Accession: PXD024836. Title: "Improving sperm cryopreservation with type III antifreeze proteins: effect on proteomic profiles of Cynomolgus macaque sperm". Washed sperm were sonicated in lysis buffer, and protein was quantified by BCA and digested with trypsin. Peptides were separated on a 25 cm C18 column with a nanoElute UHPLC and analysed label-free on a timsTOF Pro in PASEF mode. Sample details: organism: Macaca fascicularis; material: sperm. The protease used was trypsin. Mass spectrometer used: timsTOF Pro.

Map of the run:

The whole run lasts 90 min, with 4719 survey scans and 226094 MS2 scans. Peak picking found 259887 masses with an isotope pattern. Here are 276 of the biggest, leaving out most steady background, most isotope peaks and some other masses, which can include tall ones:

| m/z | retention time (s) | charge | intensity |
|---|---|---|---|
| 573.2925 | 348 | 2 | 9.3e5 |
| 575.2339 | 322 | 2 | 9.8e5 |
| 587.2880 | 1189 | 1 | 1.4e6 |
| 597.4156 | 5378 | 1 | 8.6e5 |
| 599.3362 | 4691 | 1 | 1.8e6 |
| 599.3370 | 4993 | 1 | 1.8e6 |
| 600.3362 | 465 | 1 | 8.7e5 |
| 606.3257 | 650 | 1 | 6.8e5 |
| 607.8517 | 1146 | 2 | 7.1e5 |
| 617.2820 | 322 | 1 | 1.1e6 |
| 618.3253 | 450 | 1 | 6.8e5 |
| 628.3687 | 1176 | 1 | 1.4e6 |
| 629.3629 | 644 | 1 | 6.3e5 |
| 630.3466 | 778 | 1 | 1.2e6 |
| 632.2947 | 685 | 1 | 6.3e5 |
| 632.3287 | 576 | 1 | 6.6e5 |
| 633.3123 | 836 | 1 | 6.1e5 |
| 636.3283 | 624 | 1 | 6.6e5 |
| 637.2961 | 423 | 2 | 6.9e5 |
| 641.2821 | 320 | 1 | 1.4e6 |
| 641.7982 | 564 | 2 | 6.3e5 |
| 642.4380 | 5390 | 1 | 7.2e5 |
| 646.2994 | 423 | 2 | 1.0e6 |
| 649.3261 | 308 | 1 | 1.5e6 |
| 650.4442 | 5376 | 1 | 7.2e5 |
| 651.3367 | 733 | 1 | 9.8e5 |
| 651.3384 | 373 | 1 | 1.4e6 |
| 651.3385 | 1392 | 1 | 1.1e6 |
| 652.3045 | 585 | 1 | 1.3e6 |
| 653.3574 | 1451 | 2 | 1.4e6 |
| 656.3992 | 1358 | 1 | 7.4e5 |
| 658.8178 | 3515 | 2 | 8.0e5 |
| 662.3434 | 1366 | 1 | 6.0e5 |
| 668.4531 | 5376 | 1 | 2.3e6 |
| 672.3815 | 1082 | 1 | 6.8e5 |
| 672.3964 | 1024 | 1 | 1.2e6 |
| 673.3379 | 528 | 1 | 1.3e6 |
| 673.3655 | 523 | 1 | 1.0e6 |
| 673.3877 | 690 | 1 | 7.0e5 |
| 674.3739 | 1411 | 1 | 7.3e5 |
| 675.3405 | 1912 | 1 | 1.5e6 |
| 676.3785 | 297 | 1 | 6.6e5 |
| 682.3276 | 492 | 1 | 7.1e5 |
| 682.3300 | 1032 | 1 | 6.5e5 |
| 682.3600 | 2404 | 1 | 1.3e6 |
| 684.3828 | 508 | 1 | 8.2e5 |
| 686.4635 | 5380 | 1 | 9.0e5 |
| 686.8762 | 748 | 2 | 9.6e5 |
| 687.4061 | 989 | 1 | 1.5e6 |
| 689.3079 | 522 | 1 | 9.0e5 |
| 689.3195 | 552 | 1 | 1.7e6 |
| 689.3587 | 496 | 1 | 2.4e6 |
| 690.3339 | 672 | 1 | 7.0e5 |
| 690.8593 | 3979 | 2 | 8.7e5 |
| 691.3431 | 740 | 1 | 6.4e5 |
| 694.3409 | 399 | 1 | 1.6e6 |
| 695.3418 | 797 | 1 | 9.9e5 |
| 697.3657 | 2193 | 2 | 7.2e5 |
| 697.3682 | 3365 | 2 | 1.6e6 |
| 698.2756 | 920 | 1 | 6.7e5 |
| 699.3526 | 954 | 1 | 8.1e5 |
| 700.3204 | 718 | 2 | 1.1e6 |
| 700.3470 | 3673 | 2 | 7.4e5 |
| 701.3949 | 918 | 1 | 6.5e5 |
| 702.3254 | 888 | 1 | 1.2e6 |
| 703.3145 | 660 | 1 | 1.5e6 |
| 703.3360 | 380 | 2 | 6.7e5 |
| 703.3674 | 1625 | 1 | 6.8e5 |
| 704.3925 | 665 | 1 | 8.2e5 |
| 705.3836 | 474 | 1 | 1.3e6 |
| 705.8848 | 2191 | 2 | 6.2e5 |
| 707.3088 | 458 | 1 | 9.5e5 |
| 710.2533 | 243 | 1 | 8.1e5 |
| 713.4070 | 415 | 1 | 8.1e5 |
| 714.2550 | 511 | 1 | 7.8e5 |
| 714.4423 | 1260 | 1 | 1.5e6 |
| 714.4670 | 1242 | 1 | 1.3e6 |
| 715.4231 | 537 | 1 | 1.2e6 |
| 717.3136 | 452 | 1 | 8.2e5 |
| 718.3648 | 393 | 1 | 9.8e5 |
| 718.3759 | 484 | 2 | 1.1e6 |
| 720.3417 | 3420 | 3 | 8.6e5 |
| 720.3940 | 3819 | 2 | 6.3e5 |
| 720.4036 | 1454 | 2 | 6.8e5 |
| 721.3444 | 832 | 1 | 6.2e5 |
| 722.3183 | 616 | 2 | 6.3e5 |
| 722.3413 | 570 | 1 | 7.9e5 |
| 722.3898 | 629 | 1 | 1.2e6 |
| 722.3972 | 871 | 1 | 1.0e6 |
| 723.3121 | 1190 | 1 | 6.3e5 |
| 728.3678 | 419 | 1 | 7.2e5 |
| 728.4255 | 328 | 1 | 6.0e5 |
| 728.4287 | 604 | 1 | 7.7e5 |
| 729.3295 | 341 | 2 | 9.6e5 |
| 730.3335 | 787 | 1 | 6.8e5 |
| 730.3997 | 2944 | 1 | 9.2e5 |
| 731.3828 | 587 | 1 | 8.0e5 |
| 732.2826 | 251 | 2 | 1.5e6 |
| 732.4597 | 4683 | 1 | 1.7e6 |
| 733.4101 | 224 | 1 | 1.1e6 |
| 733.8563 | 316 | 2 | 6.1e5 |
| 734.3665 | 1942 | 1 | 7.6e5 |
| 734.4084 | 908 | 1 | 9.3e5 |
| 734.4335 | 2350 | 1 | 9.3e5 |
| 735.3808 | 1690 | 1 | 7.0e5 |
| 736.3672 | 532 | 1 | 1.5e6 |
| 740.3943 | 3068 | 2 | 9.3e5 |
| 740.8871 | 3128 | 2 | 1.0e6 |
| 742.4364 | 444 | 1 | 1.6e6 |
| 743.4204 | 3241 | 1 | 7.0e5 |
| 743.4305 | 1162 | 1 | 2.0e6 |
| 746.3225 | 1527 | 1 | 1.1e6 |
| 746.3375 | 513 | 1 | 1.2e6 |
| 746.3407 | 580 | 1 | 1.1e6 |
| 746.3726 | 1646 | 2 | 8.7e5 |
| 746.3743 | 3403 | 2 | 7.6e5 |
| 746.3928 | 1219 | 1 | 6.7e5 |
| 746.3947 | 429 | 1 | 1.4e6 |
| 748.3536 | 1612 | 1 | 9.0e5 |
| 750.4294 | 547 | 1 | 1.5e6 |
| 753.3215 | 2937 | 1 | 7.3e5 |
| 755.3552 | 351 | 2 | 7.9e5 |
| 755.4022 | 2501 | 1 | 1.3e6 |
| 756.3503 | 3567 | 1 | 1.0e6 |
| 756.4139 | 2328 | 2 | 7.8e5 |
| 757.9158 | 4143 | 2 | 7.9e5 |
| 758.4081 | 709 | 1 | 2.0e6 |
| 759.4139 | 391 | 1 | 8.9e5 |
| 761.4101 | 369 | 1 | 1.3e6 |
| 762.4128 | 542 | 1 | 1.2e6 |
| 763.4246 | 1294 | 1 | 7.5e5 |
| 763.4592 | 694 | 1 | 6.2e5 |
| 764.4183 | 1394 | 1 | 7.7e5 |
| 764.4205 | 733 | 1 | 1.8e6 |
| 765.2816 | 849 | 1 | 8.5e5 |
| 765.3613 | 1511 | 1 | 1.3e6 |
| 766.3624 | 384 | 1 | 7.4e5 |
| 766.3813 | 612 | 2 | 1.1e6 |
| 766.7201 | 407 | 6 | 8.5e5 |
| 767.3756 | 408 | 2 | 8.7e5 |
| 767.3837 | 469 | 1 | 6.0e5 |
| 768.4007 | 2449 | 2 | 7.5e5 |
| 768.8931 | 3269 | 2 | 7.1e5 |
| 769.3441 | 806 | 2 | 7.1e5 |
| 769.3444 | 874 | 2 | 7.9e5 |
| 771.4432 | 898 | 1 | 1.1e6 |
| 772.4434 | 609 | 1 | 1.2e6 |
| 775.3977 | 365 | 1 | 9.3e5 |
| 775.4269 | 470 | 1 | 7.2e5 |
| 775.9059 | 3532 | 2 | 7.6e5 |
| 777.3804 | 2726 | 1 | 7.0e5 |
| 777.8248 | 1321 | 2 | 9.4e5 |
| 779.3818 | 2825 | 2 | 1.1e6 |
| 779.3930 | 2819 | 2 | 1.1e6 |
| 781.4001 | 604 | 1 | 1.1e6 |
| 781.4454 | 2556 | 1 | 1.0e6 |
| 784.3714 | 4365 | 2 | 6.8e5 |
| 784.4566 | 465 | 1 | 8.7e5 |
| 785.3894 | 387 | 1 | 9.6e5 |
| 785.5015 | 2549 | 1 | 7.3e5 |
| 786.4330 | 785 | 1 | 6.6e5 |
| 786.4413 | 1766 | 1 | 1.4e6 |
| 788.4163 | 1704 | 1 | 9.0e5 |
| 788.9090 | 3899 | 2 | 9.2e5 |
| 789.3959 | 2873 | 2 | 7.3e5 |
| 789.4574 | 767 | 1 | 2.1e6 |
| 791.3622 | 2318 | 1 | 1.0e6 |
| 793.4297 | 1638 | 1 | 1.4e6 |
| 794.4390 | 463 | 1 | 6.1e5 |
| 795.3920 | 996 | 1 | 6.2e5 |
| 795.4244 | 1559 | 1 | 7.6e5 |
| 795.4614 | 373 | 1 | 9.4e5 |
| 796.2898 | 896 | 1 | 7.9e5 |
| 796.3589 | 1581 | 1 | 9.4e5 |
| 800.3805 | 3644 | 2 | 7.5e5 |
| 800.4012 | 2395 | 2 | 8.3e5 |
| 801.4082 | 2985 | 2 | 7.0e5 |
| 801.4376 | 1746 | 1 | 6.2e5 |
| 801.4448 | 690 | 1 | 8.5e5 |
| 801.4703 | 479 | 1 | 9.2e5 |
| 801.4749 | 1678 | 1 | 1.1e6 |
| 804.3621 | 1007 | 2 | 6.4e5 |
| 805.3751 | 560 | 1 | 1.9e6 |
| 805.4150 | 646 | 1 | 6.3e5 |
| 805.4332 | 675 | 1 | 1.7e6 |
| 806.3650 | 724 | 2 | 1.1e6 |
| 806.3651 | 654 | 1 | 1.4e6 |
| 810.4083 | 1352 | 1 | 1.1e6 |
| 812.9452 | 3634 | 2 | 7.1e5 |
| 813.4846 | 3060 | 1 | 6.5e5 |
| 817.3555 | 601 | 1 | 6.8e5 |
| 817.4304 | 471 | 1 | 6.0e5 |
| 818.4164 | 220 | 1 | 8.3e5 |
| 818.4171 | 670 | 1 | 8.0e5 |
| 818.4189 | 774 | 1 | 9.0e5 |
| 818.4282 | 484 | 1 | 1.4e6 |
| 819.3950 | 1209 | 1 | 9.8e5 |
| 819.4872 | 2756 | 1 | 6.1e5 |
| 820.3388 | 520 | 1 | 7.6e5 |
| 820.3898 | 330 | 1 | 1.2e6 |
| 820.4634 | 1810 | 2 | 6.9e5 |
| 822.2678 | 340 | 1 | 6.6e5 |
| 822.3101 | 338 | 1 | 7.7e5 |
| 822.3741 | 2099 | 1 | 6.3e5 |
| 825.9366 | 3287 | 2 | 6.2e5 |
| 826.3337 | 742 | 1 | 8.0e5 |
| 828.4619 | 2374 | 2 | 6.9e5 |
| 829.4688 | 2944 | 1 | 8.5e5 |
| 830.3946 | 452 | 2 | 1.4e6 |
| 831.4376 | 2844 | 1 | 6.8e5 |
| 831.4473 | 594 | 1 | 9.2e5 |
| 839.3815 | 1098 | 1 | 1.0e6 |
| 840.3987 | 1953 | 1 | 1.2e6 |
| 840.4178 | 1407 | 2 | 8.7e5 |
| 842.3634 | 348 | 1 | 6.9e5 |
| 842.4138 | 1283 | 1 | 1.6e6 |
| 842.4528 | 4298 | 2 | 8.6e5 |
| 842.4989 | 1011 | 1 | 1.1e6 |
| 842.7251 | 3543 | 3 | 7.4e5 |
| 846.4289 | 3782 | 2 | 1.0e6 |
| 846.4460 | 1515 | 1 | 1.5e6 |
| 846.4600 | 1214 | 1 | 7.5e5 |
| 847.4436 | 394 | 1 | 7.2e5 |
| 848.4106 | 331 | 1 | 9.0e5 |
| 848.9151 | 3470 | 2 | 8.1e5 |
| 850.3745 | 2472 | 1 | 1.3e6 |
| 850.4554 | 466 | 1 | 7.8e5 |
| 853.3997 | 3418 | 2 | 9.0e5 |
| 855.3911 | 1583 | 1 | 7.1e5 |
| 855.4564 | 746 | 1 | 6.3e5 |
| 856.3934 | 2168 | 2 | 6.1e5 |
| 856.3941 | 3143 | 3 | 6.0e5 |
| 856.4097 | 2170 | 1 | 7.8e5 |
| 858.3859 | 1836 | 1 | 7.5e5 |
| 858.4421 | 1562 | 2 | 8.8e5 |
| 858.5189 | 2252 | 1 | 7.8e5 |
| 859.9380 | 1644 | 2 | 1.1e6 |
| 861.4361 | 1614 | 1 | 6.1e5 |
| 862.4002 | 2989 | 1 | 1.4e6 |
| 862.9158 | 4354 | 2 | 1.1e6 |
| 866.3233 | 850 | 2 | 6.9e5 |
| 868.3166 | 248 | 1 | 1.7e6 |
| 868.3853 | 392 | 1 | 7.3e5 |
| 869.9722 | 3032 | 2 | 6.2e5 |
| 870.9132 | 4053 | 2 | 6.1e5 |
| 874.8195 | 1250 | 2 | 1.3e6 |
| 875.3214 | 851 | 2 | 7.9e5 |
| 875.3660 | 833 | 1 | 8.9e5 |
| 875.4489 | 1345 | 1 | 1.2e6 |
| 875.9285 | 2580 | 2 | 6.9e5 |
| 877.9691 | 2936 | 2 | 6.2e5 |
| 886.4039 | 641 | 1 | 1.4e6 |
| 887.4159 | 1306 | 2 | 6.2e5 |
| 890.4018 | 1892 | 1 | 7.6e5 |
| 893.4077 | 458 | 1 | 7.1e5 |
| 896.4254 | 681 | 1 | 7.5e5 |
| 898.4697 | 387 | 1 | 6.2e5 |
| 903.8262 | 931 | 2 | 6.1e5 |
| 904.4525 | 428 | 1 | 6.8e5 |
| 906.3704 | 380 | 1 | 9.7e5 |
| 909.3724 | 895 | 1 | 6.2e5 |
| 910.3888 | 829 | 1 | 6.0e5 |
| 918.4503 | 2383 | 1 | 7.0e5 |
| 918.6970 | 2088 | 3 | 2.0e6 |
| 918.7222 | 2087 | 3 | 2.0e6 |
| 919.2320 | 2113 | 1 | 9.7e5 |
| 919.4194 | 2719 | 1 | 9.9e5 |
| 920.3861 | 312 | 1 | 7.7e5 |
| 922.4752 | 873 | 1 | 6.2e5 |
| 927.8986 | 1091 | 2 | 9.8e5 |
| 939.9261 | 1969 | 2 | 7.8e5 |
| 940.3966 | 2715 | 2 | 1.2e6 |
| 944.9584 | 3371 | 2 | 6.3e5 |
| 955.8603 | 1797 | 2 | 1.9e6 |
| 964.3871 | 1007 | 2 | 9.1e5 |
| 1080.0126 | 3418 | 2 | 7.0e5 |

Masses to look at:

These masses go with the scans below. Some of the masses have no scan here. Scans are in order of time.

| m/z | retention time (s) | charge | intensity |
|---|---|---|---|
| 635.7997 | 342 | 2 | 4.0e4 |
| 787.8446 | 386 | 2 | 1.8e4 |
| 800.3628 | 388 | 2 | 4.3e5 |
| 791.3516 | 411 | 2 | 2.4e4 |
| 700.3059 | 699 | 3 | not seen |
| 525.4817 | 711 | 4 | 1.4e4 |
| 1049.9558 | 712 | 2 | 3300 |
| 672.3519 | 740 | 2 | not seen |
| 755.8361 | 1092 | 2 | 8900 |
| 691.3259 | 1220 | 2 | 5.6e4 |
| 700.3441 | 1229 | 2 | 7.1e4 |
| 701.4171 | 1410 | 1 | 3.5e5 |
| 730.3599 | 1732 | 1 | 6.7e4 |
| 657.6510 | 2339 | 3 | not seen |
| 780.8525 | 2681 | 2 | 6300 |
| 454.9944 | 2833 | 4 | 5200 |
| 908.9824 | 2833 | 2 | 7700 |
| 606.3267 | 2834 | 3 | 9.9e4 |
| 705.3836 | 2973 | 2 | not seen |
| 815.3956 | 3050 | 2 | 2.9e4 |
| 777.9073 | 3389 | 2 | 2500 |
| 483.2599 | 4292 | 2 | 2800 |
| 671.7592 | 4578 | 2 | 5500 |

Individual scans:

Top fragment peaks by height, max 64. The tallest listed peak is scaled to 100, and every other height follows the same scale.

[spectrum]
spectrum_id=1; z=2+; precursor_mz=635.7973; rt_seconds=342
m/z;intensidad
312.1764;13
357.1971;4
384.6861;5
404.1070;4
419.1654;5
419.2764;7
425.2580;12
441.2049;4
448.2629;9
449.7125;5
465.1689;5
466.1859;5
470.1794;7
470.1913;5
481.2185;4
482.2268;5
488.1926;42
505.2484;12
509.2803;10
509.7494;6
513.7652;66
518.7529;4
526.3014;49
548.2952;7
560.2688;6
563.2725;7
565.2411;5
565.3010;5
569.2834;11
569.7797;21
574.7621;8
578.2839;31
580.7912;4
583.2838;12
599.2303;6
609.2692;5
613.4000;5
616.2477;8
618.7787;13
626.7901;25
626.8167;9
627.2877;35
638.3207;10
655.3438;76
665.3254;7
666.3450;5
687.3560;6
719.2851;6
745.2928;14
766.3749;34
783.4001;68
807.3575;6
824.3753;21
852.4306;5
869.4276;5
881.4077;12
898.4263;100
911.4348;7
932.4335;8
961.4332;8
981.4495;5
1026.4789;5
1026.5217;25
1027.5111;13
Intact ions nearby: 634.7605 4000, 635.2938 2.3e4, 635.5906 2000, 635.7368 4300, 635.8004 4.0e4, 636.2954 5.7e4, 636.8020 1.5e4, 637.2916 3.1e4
What each peak is:
312.1764: y_2 +HR
425.2580: y_3 +L
526.3014: y_4 +T
655.3438: y_5 +E
783.4001: y_6 +Q
898.4263: y_7 +D
449.7125: y_7^2
1026.5217: y_8 +K
513.7652: y_8^2
578.2839: y_9^2 +E
488.1926: b_4
616.2477: b_5 +Q
745.2928: b_6 +E
509.2803: y_4-NH3
638.3207: y_5-NH3
766.3749: y_6-NH3
881.4077: y_7-NH3
441.2049: y_7-NH3^2
505.2484: y_8-NH3^2
569.2834: y_9-H2O^2
569.7797: y_9-NH3^2
470.1794: b_4-H2O
599.2303: b_5-NH3
626.7901: precursor-H2O^2
627.2877: precursor-NH3^2
Peptide: DEKDQETLHR
ID confidence: high

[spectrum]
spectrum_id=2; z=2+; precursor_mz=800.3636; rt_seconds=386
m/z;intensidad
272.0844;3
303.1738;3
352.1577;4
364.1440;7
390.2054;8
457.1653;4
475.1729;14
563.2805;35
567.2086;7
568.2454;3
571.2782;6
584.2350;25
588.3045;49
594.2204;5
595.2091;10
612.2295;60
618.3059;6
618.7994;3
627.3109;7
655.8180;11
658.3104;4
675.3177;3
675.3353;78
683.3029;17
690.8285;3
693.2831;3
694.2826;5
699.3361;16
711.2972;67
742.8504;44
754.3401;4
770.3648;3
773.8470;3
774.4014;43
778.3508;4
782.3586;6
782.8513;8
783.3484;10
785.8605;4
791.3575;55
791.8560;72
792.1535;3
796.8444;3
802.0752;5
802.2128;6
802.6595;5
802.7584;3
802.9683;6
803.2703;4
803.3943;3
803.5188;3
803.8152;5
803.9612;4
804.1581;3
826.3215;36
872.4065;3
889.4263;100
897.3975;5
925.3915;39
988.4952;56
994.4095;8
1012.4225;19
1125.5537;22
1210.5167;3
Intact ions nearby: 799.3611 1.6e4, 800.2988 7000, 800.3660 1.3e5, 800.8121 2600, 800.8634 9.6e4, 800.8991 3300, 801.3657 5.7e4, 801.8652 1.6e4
What each peak is:
303.1738: y_2 +QR
390.2054: y_3 +S
588.3045: y_5 +PT
675.3353: y_6 +S
774.4014: y_7 +V
889.4263: y_8 +D
988.4952: y_9 +V
1125.5537: y_10 +H
563.2805: y_10^2
627.3109: y_11^2 +Q
655.8180: y_12^2 +G
699.3361: y_13^2 +S
742.8504: y_14^2 +S
475.1729: b_5
612.2295: b_6 +H
711.2972: b_7 +V
826.3215: b_8 +D
925.3915: b_9 +V
1012.4225: b_10 +S
1210.5167: b_12 +PT
571.2782: y_5-NH3
658.3104: y_6-NH3
872.4065: y_8-NH3
618.3059: y_11-H2O^2
618.7994: y_11-NH3^2
272.0844: b_3-H2O
457.1653: b_5-H2O
594.2204: b_6-H2O
595.2091: b_6-NH3
693.2831: b_7-H2O
994.4095: b_10-H2O
584.2350: a_6
683.3029: a_7
897.3975: a_9
791.3575: precursor-H2O^2
791.8560: precursor-NH3^2
352.1577: internal-HVD
Peptide: DSSGQHVDVSPTSQR
ID confidence: high

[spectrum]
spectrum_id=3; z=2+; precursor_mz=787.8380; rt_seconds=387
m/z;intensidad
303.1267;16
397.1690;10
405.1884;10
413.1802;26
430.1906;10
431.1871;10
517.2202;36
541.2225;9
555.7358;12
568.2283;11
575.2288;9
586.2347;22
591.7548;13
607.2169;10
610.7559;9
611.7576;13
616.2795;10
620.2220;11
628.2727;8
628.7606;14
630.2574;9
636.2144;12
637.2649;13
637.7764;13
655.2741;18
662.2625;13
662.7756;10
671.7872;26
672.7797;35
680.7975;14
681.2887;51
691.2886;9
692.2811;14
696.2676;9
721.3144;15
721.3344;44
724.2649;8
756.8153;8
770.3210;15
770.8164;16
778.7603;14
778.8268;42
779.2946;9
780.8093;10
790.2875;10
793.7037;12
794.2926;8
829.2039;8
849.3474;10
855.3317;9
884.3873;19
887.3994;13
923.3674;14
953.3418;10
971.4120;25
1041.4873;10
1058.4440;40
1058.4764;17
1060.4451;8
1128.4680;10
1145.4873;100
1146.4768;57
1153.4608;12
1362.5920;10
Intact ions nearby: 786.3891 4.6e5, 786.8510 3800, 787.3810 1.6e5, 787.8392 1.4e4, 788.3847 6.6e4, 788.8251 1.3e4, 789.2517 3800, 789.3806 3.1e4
What each peak is:
721.3344: y_6
884.3873: y_7 +Y
1058.4764: y_9 +SS
1145.4873: y_10 +S
680.7975: y_12^2 +SQ
430.1906: b_4
517.2202: b_5 +S
691.2886: b_7 +SS
1128.4680: y_10-NH3
628.2727: y_11-H2O^2
628.7606: y_11-NH3^2
671.7872: y_12-H2O^2
923.3674: b_9-H2O
1153.4608: b_11-NH3
778.8268: precursor-H2O^2
303.1267: internal-SQS
Peptide: DVSQSSSYSQTEEK
ID confidence: fairly high

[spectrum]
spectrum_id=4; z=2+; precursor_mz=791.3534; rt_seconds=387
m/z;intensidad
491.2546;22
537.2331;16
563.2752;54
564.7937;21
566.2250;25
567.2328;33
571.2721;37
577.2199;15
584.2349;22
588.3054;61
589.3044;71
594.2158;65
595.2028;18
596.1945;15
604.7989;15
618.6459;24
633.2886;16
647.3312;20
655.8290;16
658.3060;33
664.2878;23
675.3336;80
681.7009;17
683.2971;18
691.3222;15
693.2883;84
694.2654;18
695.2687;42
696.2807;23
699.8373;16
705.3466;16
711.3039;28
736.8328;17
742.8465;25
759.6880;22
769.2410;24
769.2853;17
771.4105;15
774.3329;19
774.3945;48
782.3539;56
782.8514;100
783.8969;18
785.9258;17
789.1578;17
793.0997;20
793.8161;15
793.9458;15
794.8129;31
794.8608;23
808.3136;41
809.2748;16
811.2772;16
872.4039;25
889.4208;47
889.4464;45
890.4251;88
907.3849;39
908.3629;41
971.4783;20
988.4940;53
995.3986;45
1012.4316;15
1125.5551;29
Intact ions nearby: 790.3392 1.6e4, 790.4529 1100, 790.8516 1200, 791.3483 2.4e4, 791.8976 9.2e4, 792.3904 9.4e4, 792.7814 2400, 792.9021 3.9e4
Relative to scan 2, this peptide measures about 18.02 Da lighter. The peaks in common include scan 2's y_6, y_7, y_8, y_9, y_10, y_10^2, y_12^2 and y_14^2. Shifted by that mass: that scan's b_6 to 594.2158, b_7 to 693.2883, b_8 to 808.3136, b_9 to 907.3849.
What each peak is:
491.2546: y_4
588.3054: y_5 +P
675.3336: y_6 +S
774.3945: y_7 +V
889.4464: y_8 +D
988.4940: y_9 +V
1125.5551: y_10 +H
563.2752: y_10^2
655.8290: y_12^2 +GQ
742.8465: y_14^2 +SS
594.2158: b_6
693.2883: b_7 +V
808.3136: b_8 +D
907.3849: b_9 +V
571.2721: y_5-NH3
658.3060: y_6-NH3
872.4039: y_8-NH3
971.4783: y_9-NH3
537.2331: b_11-H2O^2
566.2250: a_6
782.3539: precursor-H2O^2
782.8514: precursor-NH3^2
Peptide: D(-18.01)SSGQHVDVSPTSQR
ID confidence: medium
Other candidates: DS(-18.01)SGQHVDVSPTSQR [very low]; DSS(-18.01)GQHVDVSPTSQR [very low]
The doubt is over which residue is modified.

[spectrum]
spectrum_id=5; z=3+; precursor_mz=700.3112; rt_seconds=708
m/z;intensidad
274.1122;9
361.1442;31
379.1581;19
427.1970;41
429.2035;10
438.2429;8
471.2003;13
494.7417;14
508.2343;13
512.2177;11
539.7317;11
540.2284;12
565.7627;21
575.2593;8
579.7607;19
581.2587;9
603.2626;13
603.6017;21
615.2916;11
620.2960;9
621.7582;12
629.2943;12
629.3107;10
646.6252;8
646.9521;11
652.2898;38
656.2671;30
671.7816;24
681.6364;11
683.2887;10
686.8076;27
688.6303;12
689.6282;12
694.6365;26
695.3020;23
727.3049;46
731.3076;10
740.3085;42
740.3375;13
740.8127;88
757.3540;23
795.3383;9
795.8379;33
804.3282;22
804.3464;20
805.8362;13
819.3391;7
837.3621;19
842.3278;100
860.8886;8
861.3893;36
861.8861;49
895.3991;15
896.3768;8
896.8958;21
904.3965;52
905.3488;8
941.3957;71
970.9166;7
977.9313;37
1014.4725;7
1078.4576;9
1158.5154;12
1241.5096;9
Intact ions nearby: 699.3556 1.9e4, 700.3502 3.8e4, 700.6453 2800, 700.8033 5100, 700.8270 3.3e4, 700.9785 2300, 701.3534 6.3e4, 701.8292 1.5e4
What each peak is:
427.1970: y_3 +HDR
656.2671: y_5 +ND
727.3049: y_6 +A
842.3278: y_7 +D
941.3957: y_8 +V
471.2003: y_8^2
1078.4576: y_9 +H
539.7317: y_9^2
1241.5096: y_10 +Y
671.7816: y_11^2 +T
740.3085: y_12^2 +H
804.3464: y_13^2 +Q
860.8886: y_14^2 +I
904.3965: y_15^2 +S
977.9313: y_16^2 +F
652.2898: y_16^3
379.1581: b_4
620.2960: b_6 +IQ
757.3540: b_7 +H
1158.5154: b_10 +TYH
579.7607: b_10^2
629.2943: b_11^2 +V
686.8076: b_12^2 +D
731.3076: y_12-H2O^2
795.3383: y_13-H2O^2
795.8379: y_13-NH3^2
895.3991: y_15-H2O^2
274.1122: b_3-H2O
361.1442: b_4-H2O
603.2626: b_6-NH3
740.3375: b_7-NH3
896.3768: b_16-H2O^2
694.6365: precursor-NH3^3
540.2284: y_9^2 13C
Peptide: GSFSIQHTYHVDANDHDR
ID confidence: high

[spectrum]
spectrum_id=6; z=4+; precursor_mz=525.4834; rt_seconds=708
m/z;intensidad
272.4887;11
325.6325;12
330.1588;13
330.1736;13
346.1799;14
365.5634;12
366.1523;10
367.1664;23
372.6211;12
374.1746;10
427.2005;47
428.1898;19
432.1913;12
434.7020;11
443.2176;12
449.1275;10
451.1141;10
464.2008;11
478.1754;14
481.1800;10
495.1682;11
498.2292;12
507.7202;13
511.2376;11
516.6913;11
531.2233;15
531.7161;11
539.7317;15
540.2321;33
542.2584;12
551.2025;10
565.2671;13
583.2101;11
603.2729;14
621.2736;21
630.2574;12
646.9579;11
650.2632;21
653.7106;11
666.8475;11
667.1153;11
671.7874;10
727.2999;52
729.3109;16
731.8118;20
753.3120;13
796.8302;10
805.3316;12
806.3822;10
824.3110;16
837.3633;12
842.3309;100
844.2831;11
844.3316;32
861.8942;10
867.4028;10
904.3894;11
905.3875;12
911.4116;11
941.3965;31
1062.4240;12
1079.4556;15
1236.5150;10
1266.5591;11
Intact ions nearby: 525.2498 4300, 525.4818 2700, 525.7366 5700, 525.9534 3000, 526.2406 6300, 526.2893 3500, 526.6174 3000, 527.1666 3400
Same neutral mass as scan 5, in a different charge state and at about the same time. The peaks in common include that scan's y_3, y_6, y_7, y_8, y_9^2, y_11^2 and y_15^2.
What each peak is:
427.2005: y_3 +HDR
727.2999: y_6 +AND
842.3309: y_7 +D
941.3965: y_8 +V
539.7317: y_9^2 +H
621.2736: y_10^2 +Y
671.7874: y_11^2 +T
904.3894: y_15^2
603.2729: y_15^3
511.2376: b_9^2
905.3875: b_16^2
824.3110: y_7-H2O
531.2233: y_9-NH3^2
731.8118: y_12-NH3^2
367.1664: internal-QHT
Peptide: GSFSIQHTYHVDANDHDR
ID confidence: high

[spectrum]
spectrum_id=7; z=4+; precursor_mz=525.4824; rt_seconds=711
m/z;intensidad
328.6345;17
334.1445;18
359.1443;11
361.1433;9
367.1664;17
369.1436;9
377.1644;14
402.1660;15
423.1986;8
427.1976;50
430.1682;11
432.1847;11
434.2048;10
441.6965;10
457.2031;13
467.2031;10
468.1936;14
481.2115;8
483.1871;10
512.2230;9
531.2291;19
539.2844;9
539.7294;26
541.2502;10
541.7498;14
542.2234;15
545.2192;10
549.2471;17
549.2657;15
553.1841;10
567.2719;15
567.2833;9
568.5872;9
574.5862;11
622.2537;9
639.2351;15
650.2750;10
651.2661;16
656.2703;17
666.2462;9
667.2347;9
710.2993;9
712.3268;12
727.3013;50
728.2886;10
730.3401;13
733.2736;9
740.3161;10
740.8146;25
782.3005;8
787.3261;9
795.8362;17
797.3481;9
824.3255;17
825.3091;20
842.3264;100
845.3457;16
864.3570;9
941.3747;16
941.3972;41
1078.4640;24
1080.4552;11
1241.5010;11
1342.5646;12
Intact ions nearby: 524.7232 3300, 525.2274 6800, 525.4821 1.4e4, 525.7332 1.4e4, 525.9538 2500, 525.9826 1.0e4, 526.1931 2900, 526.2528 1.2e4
The same precursor as scan 6 and at about the same time. The peaks in common include scan 6's y_3, y_6, y_7, y_8 and y_9^2.
What each peak is:
427.1976: y_3 +HDR
542.2234: y_4 +D
656.2703: y_5 +N
328.6345: y_5^2
727.3013: y_6 +A
842.3264: y_7 +D
941.3972: y_8 +V
1078.4640: y_9 +H
539.7294: y_9^2
1241.5010: y_10 +Y
1342.5646: y_11 +T
740.3161: y_12^2 +H
639.2351: y_5-NH3
824.3255: y_7-H2O
825.3091: y_7-NH3
795.8362: y_13-NH3^2
361.1433: b_4-H2O
367.1664: internal-QHT
Peptide: GSFSIQHTYHVDANDHDR
ID confidence: high

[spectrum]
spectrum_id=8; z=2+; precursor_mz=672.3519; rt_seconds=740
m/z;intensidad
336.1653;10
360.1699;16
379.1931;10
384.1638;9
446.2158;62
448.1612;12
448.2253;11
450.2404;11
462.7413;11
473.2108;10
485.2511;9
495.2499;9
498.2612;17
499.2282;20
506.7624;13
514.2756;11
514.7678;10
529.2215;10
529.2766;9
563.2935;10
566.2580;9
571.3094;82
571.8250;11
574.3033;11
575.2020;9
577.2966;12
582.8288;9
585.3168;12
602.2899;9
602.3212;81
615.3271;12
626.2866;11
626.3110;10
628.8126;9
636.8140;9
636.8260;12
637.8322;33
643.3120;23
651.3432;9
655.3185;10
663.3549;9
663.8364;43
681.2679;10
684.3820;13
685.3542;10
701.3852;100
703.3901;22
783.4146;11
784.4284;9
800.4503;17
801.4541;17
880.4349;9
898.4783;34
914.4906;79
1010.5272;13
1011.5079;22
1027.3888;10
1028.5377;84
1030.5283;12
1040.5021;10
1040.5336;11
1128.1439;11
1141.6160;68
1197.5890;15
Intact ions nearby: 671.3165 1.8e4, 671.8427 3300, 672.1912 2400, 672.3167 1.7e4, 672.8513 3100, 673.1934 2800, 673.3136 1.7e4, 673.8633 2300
What each peak is:
446.2158: y_4
602.3212: y_5 +R
701.3852: y_6 +V
800.4503: y_7 +V
914.4906: y_8 +N
1028.5377: y_9 +N
514.7678: y_9^2
1141.6160: y_10 +L
571.3094: y_10^2
636.8260: y_11^2 +M
643.3120: b_6
898.4783: b_8 +VR
498.2612: b_9^2 +P
1197.5890: b_11 +SD
783.4146: y_7-NH3
1010.5272: y_9-H2O
1011.5079: y_9-NH3
626.2866: b_6-NH3
663.3549: precursor-H2O^2
663.8364: precursor-NH3^2
473.2108: internal-MLNN
801.4541: y_7 13C
Peptide: AMLNNVVRPSDK
ID confidence: high

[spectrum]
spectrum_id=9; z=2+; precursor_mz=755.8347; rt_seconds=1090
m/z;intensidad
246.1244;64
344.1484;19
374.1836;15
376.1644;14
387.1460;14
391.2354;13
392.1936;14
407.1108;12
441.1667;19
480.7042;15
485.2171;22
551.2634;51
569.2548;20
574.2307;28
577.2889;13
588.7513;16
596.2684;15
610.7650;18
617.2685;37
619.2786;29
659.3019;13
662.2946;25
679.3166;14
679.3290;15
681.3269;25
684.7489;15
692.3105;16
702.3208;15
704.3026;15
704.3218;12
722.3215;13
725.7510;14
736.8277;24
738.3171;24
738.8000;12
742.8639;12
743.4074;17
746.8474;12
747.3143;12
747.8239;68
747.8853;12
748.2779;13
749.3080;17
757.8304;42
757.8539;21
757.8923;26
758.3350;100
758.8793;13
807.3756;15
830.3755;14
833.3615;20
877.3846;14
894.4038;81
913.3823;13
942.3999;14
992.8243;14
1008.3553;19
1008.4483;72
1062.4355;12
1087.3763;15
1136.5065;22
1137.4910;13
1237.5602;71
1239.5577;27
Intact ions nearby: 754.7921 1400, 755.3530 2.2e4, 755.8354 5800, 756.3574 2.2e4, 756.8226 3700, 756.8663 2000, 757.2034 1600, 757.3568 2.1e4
What each peak is:
391.2354: y_3 +MLK
551.2634: y_4 +C(+57.02)
679.3290: y_5 +Q
807.3756: y_6 +Q
894.4038: y_7 +S
1008.4483: y_8 +N
1136.5065: y_9 +Q
1237.5602: y_10 +T
619.2786: y_10^2
617.2685: b_5
704.3026: b_6 +S
662.2946: y_5-NH3
877.3846: y_7-NH3
610.7650: y_10-NH3^2
485.2171: b_4-H2O
942.3999: b_8-H2O
246.1244: a_2
746.8474: precursor-H2O^2
747.3143: precursor-NH3^2
Peptide: C(+57.02)ITQNSQQC(+57.02)MLK
ID confidence: high

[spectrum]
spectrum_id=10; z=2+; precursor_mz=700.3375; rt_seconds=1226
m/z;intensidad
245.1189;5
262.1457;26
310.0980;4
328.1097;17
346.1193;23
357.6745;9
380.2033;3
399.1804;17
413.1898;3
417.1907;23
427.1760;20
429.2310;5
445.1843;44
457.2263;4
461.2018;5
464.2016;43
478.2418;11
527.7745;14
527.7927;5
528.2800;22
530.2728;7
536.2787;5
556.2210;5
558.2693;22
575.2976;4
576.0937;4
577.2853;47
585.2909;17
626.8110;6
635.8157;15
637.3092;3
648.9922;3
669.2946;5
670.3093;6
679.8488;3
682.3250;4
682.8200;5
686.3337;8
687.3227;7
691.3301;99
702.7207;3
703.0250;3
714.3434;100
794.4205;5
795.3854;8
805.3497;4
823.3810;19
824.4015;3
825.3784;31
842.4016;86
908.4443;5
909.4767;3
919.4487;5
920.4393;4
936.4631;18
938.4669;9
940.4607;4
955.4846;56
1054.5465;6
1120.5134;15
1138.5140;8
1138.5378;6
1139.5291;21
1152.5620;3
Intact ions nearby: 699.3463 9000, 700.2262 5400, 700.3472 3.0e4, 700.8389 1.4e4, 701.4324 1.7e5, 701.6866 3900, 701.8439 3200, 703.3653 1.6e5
What each peak is:
262.1457: y_2 +SR
464.2016: y_4 +SD
577.2853: y_5 +L
714.3434: y_6 +H
357.6745: y_6^2
842.4016: y_7 +Q
955.4846: y_8 +L
478.2418: y_8^2
1054.5465: y_9 +V
527.7745: y_9^2
585.2909: y_10^2 +D
635.8157: y_11^2 +T
346.1193: b_3 +ETD
445.1843: b_4 +V
558.2693: b_5 +L
686.3337: b_6 +Q
823.3810: b_7 +H
936.4631: b_8 +L
1138.5378: b_10 +SD
245.1189: y_2-NH3
824.4015: y_7-H2O
825.3784: y_7-NH3
413.1898: y_7-NH3^2
938.4669: y_8-NH3
1152.5620: y_10-NH3
626.8110: y_11-H2O^2
328.1097: b_3-H2O
427.1760: b_4-H2O
669.2946: b_6-NH3
919.4487: b_8-NH3
1120.5134: b_10-H2O
417.1907: a_4
530.2728: a_5
795.3854: a_7
691.3301: precursor-H2O^2
429.2310: internal-TDVL
Peptide: ETDVLQHLSDSR
ID confidence: high

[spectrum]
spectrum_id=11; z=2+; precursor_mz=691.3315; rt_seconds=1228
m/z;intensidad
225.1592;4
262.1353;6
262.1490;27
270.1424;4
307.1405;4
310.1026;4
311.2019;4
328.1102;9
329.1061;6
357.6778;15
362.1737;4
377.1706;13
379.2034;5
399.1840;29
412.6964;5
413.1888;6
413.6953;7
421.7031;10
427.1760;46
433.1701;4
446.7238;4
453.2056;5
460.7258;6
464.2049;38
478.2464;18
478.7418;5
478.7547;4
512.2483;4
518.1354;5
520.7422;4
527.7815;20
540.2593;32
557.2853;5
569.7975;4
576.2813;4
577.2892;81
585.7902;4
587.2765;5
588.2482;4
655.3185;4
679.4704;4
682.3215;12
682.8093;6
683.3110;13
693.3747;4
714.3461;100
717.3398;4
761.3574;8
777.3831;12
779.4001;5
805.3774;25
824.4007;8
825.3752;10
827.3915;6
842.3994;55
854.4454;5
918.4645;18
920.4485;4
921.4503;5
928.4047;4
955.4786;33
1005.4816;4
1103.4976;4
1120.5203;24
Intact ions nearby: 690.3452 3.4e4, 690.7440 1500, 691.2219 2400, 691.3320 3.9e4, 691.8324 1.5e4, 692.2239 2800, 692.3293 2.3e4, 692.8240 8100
Relative to scan 10, this peptide measures about 18.01 Da lighter. Recurring here: that scan's y_4, y_5, y_6, y_6^2, y_7, y_8, y_8^2 and y_9^2. Shifted by that mass: scan 10's b_3 to 328.1102, b_4 to 427.1760, b_5 to 540.2593, b_7 to 805.3774, b_8 to 918.4645.
What each peak is:
262.1490: y_2 +SR
377.1706: y_3 +D
464.2049: y_4 +S
577.2892: y_5 +L
714.3461: y_6 +H
357.6778: y_6^2
842.3994: y_7 +Q
421.7031: y_7^2
955.4786: y_8 +L
478.2464: y_8^2
527.7815: y_9^2 +V
328.1102: b_3 +(-18.01)-ETD
427.1760: b_4 +V
540.2593: b_5 +L
805.3774: b_7 +QH
918.4645: b_8 +L
1005.4816: b_9 +S
1120.5203: b_10 +D
824.4007: y_7-H2O
825.3752: y_7-NH3
412.6964: y_7-H2O^2
413.1888: y_7-NH3^2
576.2813: y_10-H2O^2
310.1026: b_3-H2O
1103.4976: b_10-NH3
399.1840: a_4
777.3831: a_7
682.3215: precursor-H2O^2
682.8093: precursor-NH3^2
379.2034: internal-LQH
453.2056: internal-HLSD
Peptide: (-18.01)-ETDVLQHLSDSR
ID confidence: medium

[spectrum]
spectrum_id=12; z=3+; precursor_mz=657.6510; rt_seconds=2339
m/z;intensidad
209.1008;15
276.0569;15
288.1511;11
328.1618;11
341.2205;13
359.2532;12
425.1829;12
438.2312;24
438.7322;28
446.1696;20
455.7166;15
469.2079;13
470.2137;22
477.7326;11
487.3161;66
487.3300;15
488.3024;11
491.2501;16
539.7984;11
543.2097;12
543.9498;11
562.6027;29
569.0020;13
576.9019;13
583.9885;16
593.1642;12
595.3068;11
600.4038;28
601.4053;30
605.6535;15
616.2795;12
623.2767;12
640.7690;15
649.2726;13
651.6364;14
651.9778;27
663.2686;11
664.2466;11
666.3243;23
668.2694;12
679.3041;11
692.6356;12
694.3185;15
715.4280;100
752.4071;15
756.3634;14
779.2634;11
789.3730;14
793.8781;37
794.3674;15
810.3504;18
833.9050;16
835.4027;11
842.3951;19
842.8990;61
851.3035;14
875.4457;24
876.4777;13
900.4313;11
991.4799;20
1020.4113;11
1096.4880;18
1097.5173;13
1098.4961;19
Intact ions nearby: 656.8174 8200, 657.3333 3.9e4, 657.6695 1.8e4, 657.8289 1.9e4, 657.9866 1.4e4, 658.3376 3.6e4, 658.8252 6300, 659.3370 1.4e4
What each peak is:
487.3300: y_5
600.4038: y_6 +L
715.4280: y_7 +D
875.4457: y_8 +C(+57.02)
438.2312: y_8^2
793.8781: y_15^2
842.3951: y_16^2 +P
288.1511: b_3 +STV
756.3634: b_7
455.7166: b_9^2 +AT(-18.01)
491.2501: b_10^2 +A
1096.4880: b_11 +D
833.9050: y_16-NH3^2
651.9778: precursor-NH3^3
446.1696: internal-C(+57.02)DLG
Peptide: STVPHAYAT(-18.01)ADC(+57.02)DLGAVLK
ID confidence: medium
Other candidates: STVPHAYATAD(-18.01)C(+57.02)DLGAVLK [very low]
The doubt is over which residue is modified.

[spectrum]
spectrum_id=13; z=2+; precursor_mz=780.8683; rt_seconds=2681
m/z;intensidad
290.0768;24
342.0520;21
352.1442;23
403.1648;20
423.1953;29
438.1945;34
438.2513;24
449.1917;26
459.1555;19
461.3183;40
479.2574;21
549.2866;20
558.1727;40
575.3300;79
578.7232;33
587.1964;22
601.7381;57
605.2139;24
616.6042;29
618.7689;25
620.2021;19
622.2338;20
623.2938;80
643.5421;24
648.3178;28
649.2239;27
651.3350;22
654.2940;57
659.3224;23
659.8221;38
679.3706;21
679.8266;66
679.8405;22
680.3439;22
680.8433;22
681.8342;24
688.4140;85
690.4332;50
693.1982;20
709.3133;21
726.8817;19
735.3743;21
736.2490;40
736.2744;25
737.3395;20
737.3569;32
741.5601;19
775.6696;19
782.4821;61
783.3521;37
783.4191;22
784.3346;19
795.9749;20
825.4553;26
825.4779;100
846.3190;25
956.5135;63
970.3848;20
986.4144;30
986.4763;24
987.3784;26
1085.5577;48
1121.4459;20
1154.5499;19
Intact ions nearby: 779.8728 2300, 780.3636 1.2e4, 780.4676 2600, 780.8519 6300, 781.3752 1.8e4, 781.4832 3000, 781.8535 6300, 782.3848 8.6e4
What each peak is:
575.3300: y_5
688.4140: y_6 +I
825.4779: y_7 +H
956.5135: y_8 +M
1085.5577: y_9 +E
623.2938: y_10^2 +C(+57.02)
679.8405: y_11^2 +L
737.3569: y_12^2 +D
605.2139: b_5
736.2744: b_6 +M
986.4144: b_8 +HI
601.7381: b_10^2 +DT
587.1964: b_5-H2O
558.1727: internal-C(+57.02)EMH
680.3439: y_11^2 13C
680.8433: y_11^2 13C2
Peptide: SDLC(+57.02)EMHIDTVLK
ID confidence: high

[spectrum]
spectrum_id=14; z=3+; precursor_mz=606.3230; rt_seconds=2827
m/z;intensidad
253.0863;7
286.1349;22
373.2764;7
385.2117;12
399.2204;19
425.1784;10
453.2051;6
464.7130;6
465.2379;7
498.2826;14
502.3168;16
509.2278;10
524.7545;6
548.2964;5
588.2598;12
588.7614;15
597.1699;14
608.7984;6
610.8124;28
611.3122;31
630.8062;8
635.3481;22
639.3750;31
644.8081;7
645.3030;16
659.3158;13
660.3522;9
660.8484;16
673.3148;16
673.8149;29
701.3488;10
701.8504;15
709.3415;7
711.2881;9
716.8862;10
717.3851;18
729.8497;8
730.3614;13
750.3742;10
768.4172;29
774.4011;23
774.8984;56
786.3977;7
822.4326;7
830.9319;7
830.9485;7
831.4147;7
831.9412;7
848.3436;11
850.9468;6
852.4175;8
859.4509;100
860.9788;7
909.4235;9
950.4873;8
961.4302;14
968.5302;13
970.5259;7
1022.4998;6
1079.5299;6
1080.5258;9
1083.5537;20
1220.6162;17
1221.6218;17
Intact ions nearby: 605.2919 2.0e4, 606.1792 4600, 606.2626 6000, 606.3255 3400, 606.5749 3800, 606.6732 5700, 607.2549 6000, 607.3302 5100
What each peak is:
373.2764: y_3 +LIK
502.3168: y_4 +E
639.3750: y_5 +H
768.4172: y_6 +E
968.5302: y_8 +TV
1083.5537: y_9 +D
1220.6162: y_10 +H
610.8124: y_10^2
660.3522: y_11^2 +V
716.8862: y_12^2 +L
774.4011: y_13^2 +D
830.9485: y_14^2 +I
859.4509: y_15^2 +G
498.2826: b_5
950.4873: b_9
822.4326: y_14-NH3^2
850.9468: y_15-NH3^2
831.4147: b_8-H2O
286.1349: internal-GID
399.2204: internal-GIDL
453.2051: internal-VHDT
465.2379: internal-DLVH
509.2278: internal-EHEL
611.3122: y_10^2 13C
1221.6218: y_10 13C
Peptide: VGIDLVHDTVEHELIK
ID confidence: high

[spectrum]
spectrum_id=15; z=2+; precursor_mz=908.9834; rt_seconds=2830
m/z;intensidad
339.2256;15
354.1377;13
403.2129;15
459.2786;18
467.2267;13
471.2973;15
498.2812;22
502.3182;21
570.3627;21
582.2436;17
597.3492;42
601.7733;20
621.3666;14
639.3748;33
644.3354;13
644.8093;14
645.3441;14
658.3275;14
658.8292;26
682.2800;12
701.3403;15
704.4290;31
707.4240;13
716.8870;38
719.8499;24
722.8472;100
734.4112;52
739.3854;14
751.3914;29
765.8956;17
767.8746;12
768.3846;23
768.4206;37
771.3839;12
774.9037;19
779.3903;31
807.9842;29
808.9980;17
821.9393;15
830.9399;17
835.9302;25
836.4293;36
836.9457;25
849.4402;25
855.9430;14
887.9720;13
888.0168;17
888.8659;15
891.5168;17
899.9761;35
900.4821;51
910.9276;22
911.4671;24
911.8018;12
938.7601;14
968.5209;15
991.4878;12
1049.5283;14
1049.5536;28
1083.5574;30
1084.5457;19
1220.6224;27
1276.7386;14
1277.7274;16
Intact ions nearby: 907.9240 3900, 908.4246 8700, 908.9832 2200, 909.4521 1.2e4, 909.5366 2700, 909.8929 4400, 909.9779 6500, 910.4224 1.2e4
The same neutral mass as scan 14, at another charge and at about the same time. Recurring here: that scan's y_4, y_5, y_6, y_8, y_9, y_10, y_12^2 and y_14^2.
What each peak is:
502.3182: y_4
639.3748: y_5 +H
768.4206: y_6 +E
968.5209: y_8 +TV
1083.5574: y_9 +D
1220.6224: y_10 +H
716.8870: y_12^2 +LV
830.9399: y_14^2 +ID
498.2812: b_5
597.3492: b_6 +V
734.4112: b_7 +H
849.4402: b_8 +D
1049.5536: b_10 +TV
658.3275: b_12^2 +EH
722.8472: b_13^2 +E
779.3903: b_14^2 +L
835.9302: b_15^2 +I
621.3666: y_5-H2O
751.3914: y_6-NH3
821.9393: y_14-H2O^2
899.9761: precursor-H2O^2
900.4821: precursor-NH3^2
354.1377: internal-HDT
836.4293: b_15^2 13C
Peptide: VGIDLVHDTVEHELIK
ID confidence: high

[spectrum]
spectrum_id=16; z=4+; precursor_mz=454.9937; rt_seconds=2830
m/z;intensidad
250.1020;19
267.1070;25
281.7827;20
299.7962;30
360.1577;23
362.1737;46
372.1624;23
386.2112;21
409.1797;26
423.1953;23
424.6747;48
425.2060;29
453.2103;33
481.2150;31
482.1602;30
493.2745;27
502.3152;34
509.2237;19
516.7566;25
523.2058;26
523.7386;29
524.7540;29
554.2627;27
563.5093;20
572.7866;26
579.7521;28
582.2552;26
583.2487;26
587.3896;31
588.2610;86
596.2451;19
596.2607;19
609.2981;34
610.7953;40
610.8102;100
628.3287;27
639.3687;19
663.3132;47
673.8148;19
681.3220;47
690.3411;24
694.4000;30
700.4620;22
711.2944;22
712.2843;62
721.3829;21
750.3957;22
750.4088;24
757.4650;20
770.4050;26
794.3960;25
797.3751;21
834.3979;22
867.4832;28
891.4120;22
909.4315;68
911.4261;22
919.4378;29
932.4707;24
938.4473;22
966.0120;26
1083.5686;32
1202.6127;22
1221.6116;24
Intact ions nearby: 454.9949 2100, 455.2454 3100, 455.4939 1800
Same neutral mass as scan 14, at another charge and at about the same time. Recurring here: scan 14's y_4, y_9 and y_10^2.
What each peak is:
502.3152: y_4
867.4832: y_7 +VEH
1083.5686: y_9 +DT
610.8102: y_10^2 +H
750.4088: y_6-H2O
1202.6127: y_10-H2O
932.4707: b_9-H2O
770.4050: b_14-H2O^2
Peptide: VGIDLVHDTVEHELIK
ID confidence: fairly high

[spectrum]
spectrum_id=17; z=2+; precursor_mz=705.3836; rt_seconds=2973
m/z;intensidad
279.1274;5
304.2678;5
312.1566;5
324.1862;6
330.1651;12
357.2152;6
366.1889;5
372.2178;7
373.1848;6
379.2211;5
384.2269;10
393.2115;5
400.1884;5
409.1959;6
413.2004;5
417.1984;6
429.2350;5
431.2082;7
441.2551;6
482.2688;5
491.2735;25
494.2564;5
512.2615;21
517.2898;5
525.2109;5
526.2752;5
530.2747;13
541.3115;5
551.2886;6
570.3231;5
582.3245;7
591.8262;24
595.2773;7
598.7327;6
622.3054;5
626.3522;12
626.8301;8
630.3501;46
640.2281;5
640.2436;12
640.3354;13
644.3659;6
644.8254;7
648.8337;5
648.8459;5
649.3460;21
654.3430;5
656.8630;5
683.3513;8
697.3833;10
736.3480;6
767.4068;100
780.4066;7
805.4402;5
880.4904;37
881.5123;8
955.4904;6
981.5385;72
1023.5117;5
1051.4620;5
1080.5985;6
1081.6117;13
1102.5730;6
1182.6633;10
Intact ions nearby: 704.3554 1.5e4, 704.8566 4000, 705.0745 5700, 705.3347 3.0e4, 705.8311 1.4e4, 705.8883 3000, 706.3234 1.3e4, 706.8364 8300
What each peak is:
630.3501: y_5
767.4068: y_6 +H
880.4904: y_7 +I
981.5385: y_8 +T
491.2735: y_8^2
1080.5985: y_9 +V
648.8459: y_11^2 +DT
330.1651: b_3 +LDT
429.2350: b_4 +V
530.2747: b_5 +T
780.4066: b_7 +IH
1023.5117: b_9 +NE
512.2615: b_9^2
482.2688: y_8-H2O^2
582.3245: y_10-H2O^2
640.3354: y_11-NH3^2
312.1566: b_3-H2O
Peptide: LDTVTIHNEVLR
ID confidence: high

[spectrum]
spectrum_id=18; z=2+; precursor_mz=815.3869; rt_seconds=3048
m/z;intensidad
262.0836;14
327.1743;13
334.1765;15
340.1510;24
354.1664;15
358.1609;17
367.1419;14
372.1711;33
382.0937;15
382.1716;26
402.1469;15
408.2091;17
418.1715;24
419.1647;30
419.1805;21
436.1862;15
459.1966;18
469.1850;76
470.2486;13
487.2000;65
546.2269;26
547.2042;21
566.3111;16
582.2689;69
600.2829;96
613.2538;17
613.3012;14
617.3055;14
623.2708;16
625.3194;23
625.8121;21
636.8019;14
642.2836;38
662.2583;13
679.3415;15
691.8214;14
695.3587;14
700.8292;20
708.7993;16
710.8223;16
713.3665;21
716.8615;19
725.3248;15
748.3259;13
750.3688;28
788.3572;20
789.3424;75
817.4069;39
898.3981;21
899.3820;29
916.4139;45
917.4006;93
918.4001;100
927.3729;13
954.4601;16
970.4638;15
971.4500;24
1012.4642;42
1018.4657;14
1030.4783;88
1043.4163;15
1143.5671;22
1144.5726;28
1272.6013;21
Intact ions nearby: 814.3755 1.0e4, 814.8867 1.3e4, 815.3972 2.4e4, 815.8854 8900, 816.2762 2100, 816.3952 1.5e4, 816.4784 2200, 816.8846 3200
What each peak is:
436.1862: y_3 +C(+57.02)EK
547.2042: y_4 +Q(-17.03)
789.3424: y_6 +EI
917.4006: y_7 +Q
459.1966: y_7^2
1030.4783: y_8 +L
1143.5671: y_9 +L
1272.6013: y_10 +E
636.8019: y_10^2
358.1609: b_3 +EVE
487.2000: b_4 +E
600.2829: b_5 +L
713.3665: b_6 +L
970.4638: b_8 +QE
418.1715: y_3-H2O
419.1647: y_3-NH3
642.2836: y_5-H2O
899.3820: y_7-H2O
1012.4642: y_8-H2O
340.1510: b_3-H2O
469.1850: b_4-H2O
582.2689: b_5-H2O
695.3587: b_6-H2O
354.1664: internal-EIQ(-17.03)
372.1711: internal-EEL
918.4001: y_7 13C
1144.5726: y_9 13C
Peptide: EVEELLQEIQ(-17.03)C(+57.02)EK
ID confidence: low

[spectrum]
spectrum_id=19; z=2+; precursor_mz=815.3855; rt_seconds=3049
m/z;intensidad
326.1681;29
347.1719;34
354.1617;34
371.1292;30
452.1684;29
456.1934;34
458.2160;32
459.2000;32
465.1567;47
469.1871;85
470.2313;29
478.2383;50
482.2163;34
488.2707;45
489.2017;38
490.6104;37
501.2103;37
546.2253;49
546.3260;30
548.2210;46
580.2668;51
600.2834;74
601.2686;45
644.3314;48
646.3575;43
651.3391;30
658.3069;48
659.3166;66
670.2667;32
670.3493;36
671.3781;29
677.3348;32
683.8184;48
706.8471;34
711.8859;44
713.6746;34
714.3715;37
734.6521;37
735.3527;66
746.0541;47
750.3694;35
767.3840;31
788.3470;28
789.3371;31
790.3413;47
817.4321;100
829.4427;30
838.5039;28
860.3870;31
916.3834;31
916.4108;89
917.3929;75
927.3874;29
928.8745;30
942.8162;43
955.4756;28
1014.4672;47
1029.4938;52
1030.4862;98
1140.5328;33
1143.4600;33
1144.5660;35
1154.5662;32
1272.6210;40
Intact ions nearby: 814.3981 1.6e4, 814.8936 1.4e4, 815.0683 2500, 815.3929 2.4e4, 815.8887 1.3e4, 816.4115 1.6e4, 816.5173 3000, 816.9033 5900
What each peak is: nothing assigned
Peptide: no confident match

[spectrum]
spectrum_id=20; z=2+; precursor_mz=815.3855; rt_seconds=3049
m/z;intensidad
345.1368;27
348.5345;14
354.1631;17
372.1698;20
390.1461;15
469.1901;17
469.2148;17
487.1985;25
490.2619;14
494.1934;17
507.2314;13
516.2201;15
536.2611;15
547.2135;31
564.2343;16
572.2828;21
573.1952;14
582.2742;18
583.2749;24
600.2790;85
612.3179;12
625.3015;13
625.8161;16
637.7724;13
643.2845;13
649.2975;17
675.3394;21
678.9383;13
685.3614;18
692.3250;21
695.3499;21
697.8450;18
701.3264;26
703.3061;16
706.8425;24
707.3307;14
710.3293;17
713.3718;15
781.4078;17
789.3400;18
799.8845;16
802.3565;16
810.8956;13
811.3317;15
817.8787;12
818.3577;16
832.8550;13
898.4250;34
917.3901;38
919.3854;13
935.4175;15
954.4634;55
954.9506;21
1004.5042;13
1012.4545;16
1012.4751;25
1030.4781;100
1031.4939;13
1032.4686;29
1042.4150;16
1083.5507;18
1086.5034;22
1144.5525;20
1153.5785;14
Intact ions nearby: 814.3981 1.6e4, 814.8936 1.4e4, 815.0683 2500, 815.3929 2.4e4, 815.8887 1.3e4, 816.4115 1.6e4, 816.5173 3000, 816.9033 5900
What each peak is: nothing assigned
Peptide: no peptide assigned

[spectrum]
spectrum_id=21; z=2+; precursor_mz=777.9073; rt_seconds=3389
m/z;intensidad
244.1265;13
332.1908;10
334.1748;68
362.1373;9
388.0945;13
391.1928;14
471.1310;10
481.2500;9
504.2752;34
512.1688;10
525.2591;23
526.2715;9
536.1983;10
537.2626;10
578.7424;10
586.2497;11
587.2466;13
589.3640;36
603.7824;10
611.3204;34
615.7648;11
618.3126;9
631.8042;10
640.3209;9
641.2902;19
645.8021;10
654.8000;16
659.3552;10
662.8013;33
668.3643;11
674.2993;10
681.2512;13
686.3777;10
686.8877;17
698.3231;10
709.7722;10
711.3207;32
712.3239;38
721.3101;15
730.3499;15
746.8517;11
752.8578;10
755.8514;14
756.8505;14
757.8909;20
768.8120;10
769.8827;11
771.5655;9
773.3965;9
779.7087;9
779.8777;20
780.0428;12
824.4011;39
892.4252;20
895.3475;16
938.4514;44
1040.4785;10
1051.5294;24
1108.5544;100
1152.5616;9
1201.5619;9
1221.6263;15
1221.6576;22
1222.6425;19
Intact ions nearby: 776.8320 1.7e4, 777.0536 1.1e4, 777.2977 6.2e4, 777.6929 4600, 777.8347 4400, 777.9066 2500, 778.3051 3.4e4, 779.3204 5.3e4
What each peak is:
525.2591: y_5
711.3207: y_7 +GE
824.4011: y_8 +L
938.4514: y_9 +N
1051.5294: y_10 +I
526.2715: y_10^2
1108.5544: y_11 +G
1221.6576: y_12 +L
611.3204: y_12^2
334.1748: b_3 +GYL
504.2752: b_5 +LG
659.3552: y_13-NH3^2
Peptide: GYLLGINLGEGSYAK
ID confidence: high

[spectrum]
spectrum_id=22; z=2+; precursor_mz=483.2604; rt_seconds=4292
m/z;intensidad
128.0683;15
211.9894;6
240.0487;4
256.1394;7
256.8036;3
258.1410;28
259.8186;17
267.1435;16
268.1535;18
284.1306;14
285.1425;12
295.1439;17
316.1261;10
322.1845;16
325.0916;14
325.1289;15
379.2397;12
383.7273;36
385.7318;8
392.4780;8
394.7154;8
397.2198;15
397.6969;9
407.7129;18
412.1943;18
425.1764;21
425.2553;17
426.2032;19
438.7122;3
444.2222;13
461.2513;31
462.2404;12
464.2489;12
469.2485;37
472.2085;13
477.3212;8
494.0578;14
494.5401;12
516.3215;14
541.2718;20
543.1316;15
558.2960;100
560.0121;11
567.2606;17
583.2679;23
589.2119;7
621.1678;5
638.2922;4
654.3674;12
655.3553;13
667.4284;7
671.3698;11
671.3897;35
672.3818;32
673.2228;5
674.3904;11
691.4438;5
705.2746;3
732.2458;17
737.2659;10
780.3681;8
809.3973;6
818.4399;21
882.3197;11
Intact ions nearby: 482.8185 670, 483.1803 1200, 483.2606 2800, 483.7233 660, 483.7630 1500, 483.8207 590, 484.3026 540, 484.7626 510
What each peak is:
461.2513: y_3 +WQK
558.2960: y_4 +P
671.3897: y_5 +L
818.4399: y_6 +F
295.1439: b_2 +FF
258.1410: y_2-NH3
444.2222: y_3-NH3
541.2718: y_4-NH3
654.3674: y_5-NH3
397.2198: internal-LPW
412.1943: internal-PWQ
Peptide: FFLPWQK
ID confidence: fairly high

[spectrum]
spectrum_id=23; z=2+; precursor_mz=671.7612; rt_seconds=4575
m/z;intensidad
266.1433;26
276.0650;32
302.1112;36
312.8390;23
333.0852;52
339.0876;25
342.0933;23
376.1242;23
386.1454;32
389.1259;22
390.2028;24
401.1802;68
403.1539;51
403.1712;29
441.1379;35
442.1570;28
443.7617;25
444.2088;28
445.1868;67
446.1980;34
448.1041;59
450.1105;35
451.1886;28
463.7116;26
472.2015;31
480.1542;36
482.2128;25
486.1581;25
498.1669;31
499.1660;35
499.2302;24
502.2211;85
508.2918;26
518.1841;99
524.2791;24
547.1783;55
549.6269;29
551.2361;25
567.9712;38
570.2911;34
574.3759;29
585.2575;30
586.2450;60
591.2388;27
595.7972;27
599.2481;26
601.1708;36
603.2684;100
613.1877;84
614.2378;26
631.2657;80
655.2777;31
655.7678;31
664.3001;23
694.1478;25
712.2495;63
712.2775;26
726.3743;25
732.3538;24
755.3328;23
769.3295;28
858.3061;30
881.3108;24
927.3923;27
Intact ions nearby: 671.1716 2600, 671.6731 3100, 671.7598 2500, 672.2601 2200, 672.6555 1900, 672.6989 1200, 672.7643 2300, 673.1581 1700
What each peak is:
441.1379: y_3 +C(+57.02)DF
498.1669: y_4 +G
613.1877: y_5 +D
712.2495: y_6 +V
445.1868: b_4
631.2657: b_5 +W
480.1542: y_4-H2O
603.2684: a_5
Peptide: DLTDWVDGC(+57.02)DF
ID confidence: high

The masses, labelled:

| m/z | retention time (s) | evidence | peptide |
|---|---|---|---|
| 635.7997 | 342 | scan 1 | DEKDQETLHR |
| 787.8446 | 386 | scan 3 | DVSQSSSYSQTEEK |
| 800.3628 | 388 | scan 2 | DSSGQHVDVSPTSQR |
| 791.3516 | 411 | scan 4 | D(-18.01)SSGQHVDVSPTSQR (site uncertain) |
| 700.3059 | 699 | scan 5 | GSFSIQHTYHVDANDHDR |
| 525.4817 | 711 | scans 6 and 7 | GSFSIQHTYHVDANDHDR |
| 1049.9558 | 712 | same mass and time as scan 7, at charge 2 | GSFSIQHTYHVDANDHDR |
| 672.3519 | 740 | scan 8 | AMLNNVVRPSDK |
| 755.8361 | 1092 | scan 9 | C(+57.02)ITQNSQQC(+57.02)MLK |
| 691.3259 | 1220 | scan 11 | (-18.01)-ETDVLQHLSDSR (uncertain) |
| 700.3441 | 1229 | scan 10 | ETDVLQHLSDSR |
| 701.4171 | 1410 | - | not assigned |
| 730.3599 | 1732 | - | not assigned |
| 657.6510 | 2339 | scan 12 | STVPHAYAT(-18.01)ADC(+57.02)DLGAVLK (site uncertain) |
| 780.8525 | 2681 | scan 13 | SDLC(+57.02)EMHIDTVLK |
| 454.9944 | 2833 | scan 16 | VGIDLVHDTVEHELIK |
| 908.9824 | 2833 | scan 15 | VGIDLVHDTVEHELIK |
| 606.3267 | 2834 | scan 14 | VGIDLVHDTVEHELIK |
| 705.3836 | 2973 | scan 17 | LDTVTIHNEVLR |
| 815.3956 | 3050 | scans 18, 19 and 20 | EVEELLQEIQ(-17.03)C(+57.02)EK (only a guess) |
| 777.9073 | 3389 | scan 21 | GYLLGINLGEGSYAK |
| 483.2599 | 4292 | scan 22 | FFLPWQK |
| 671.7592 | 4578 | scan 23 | DLTDWVDGC(+57.02)DF |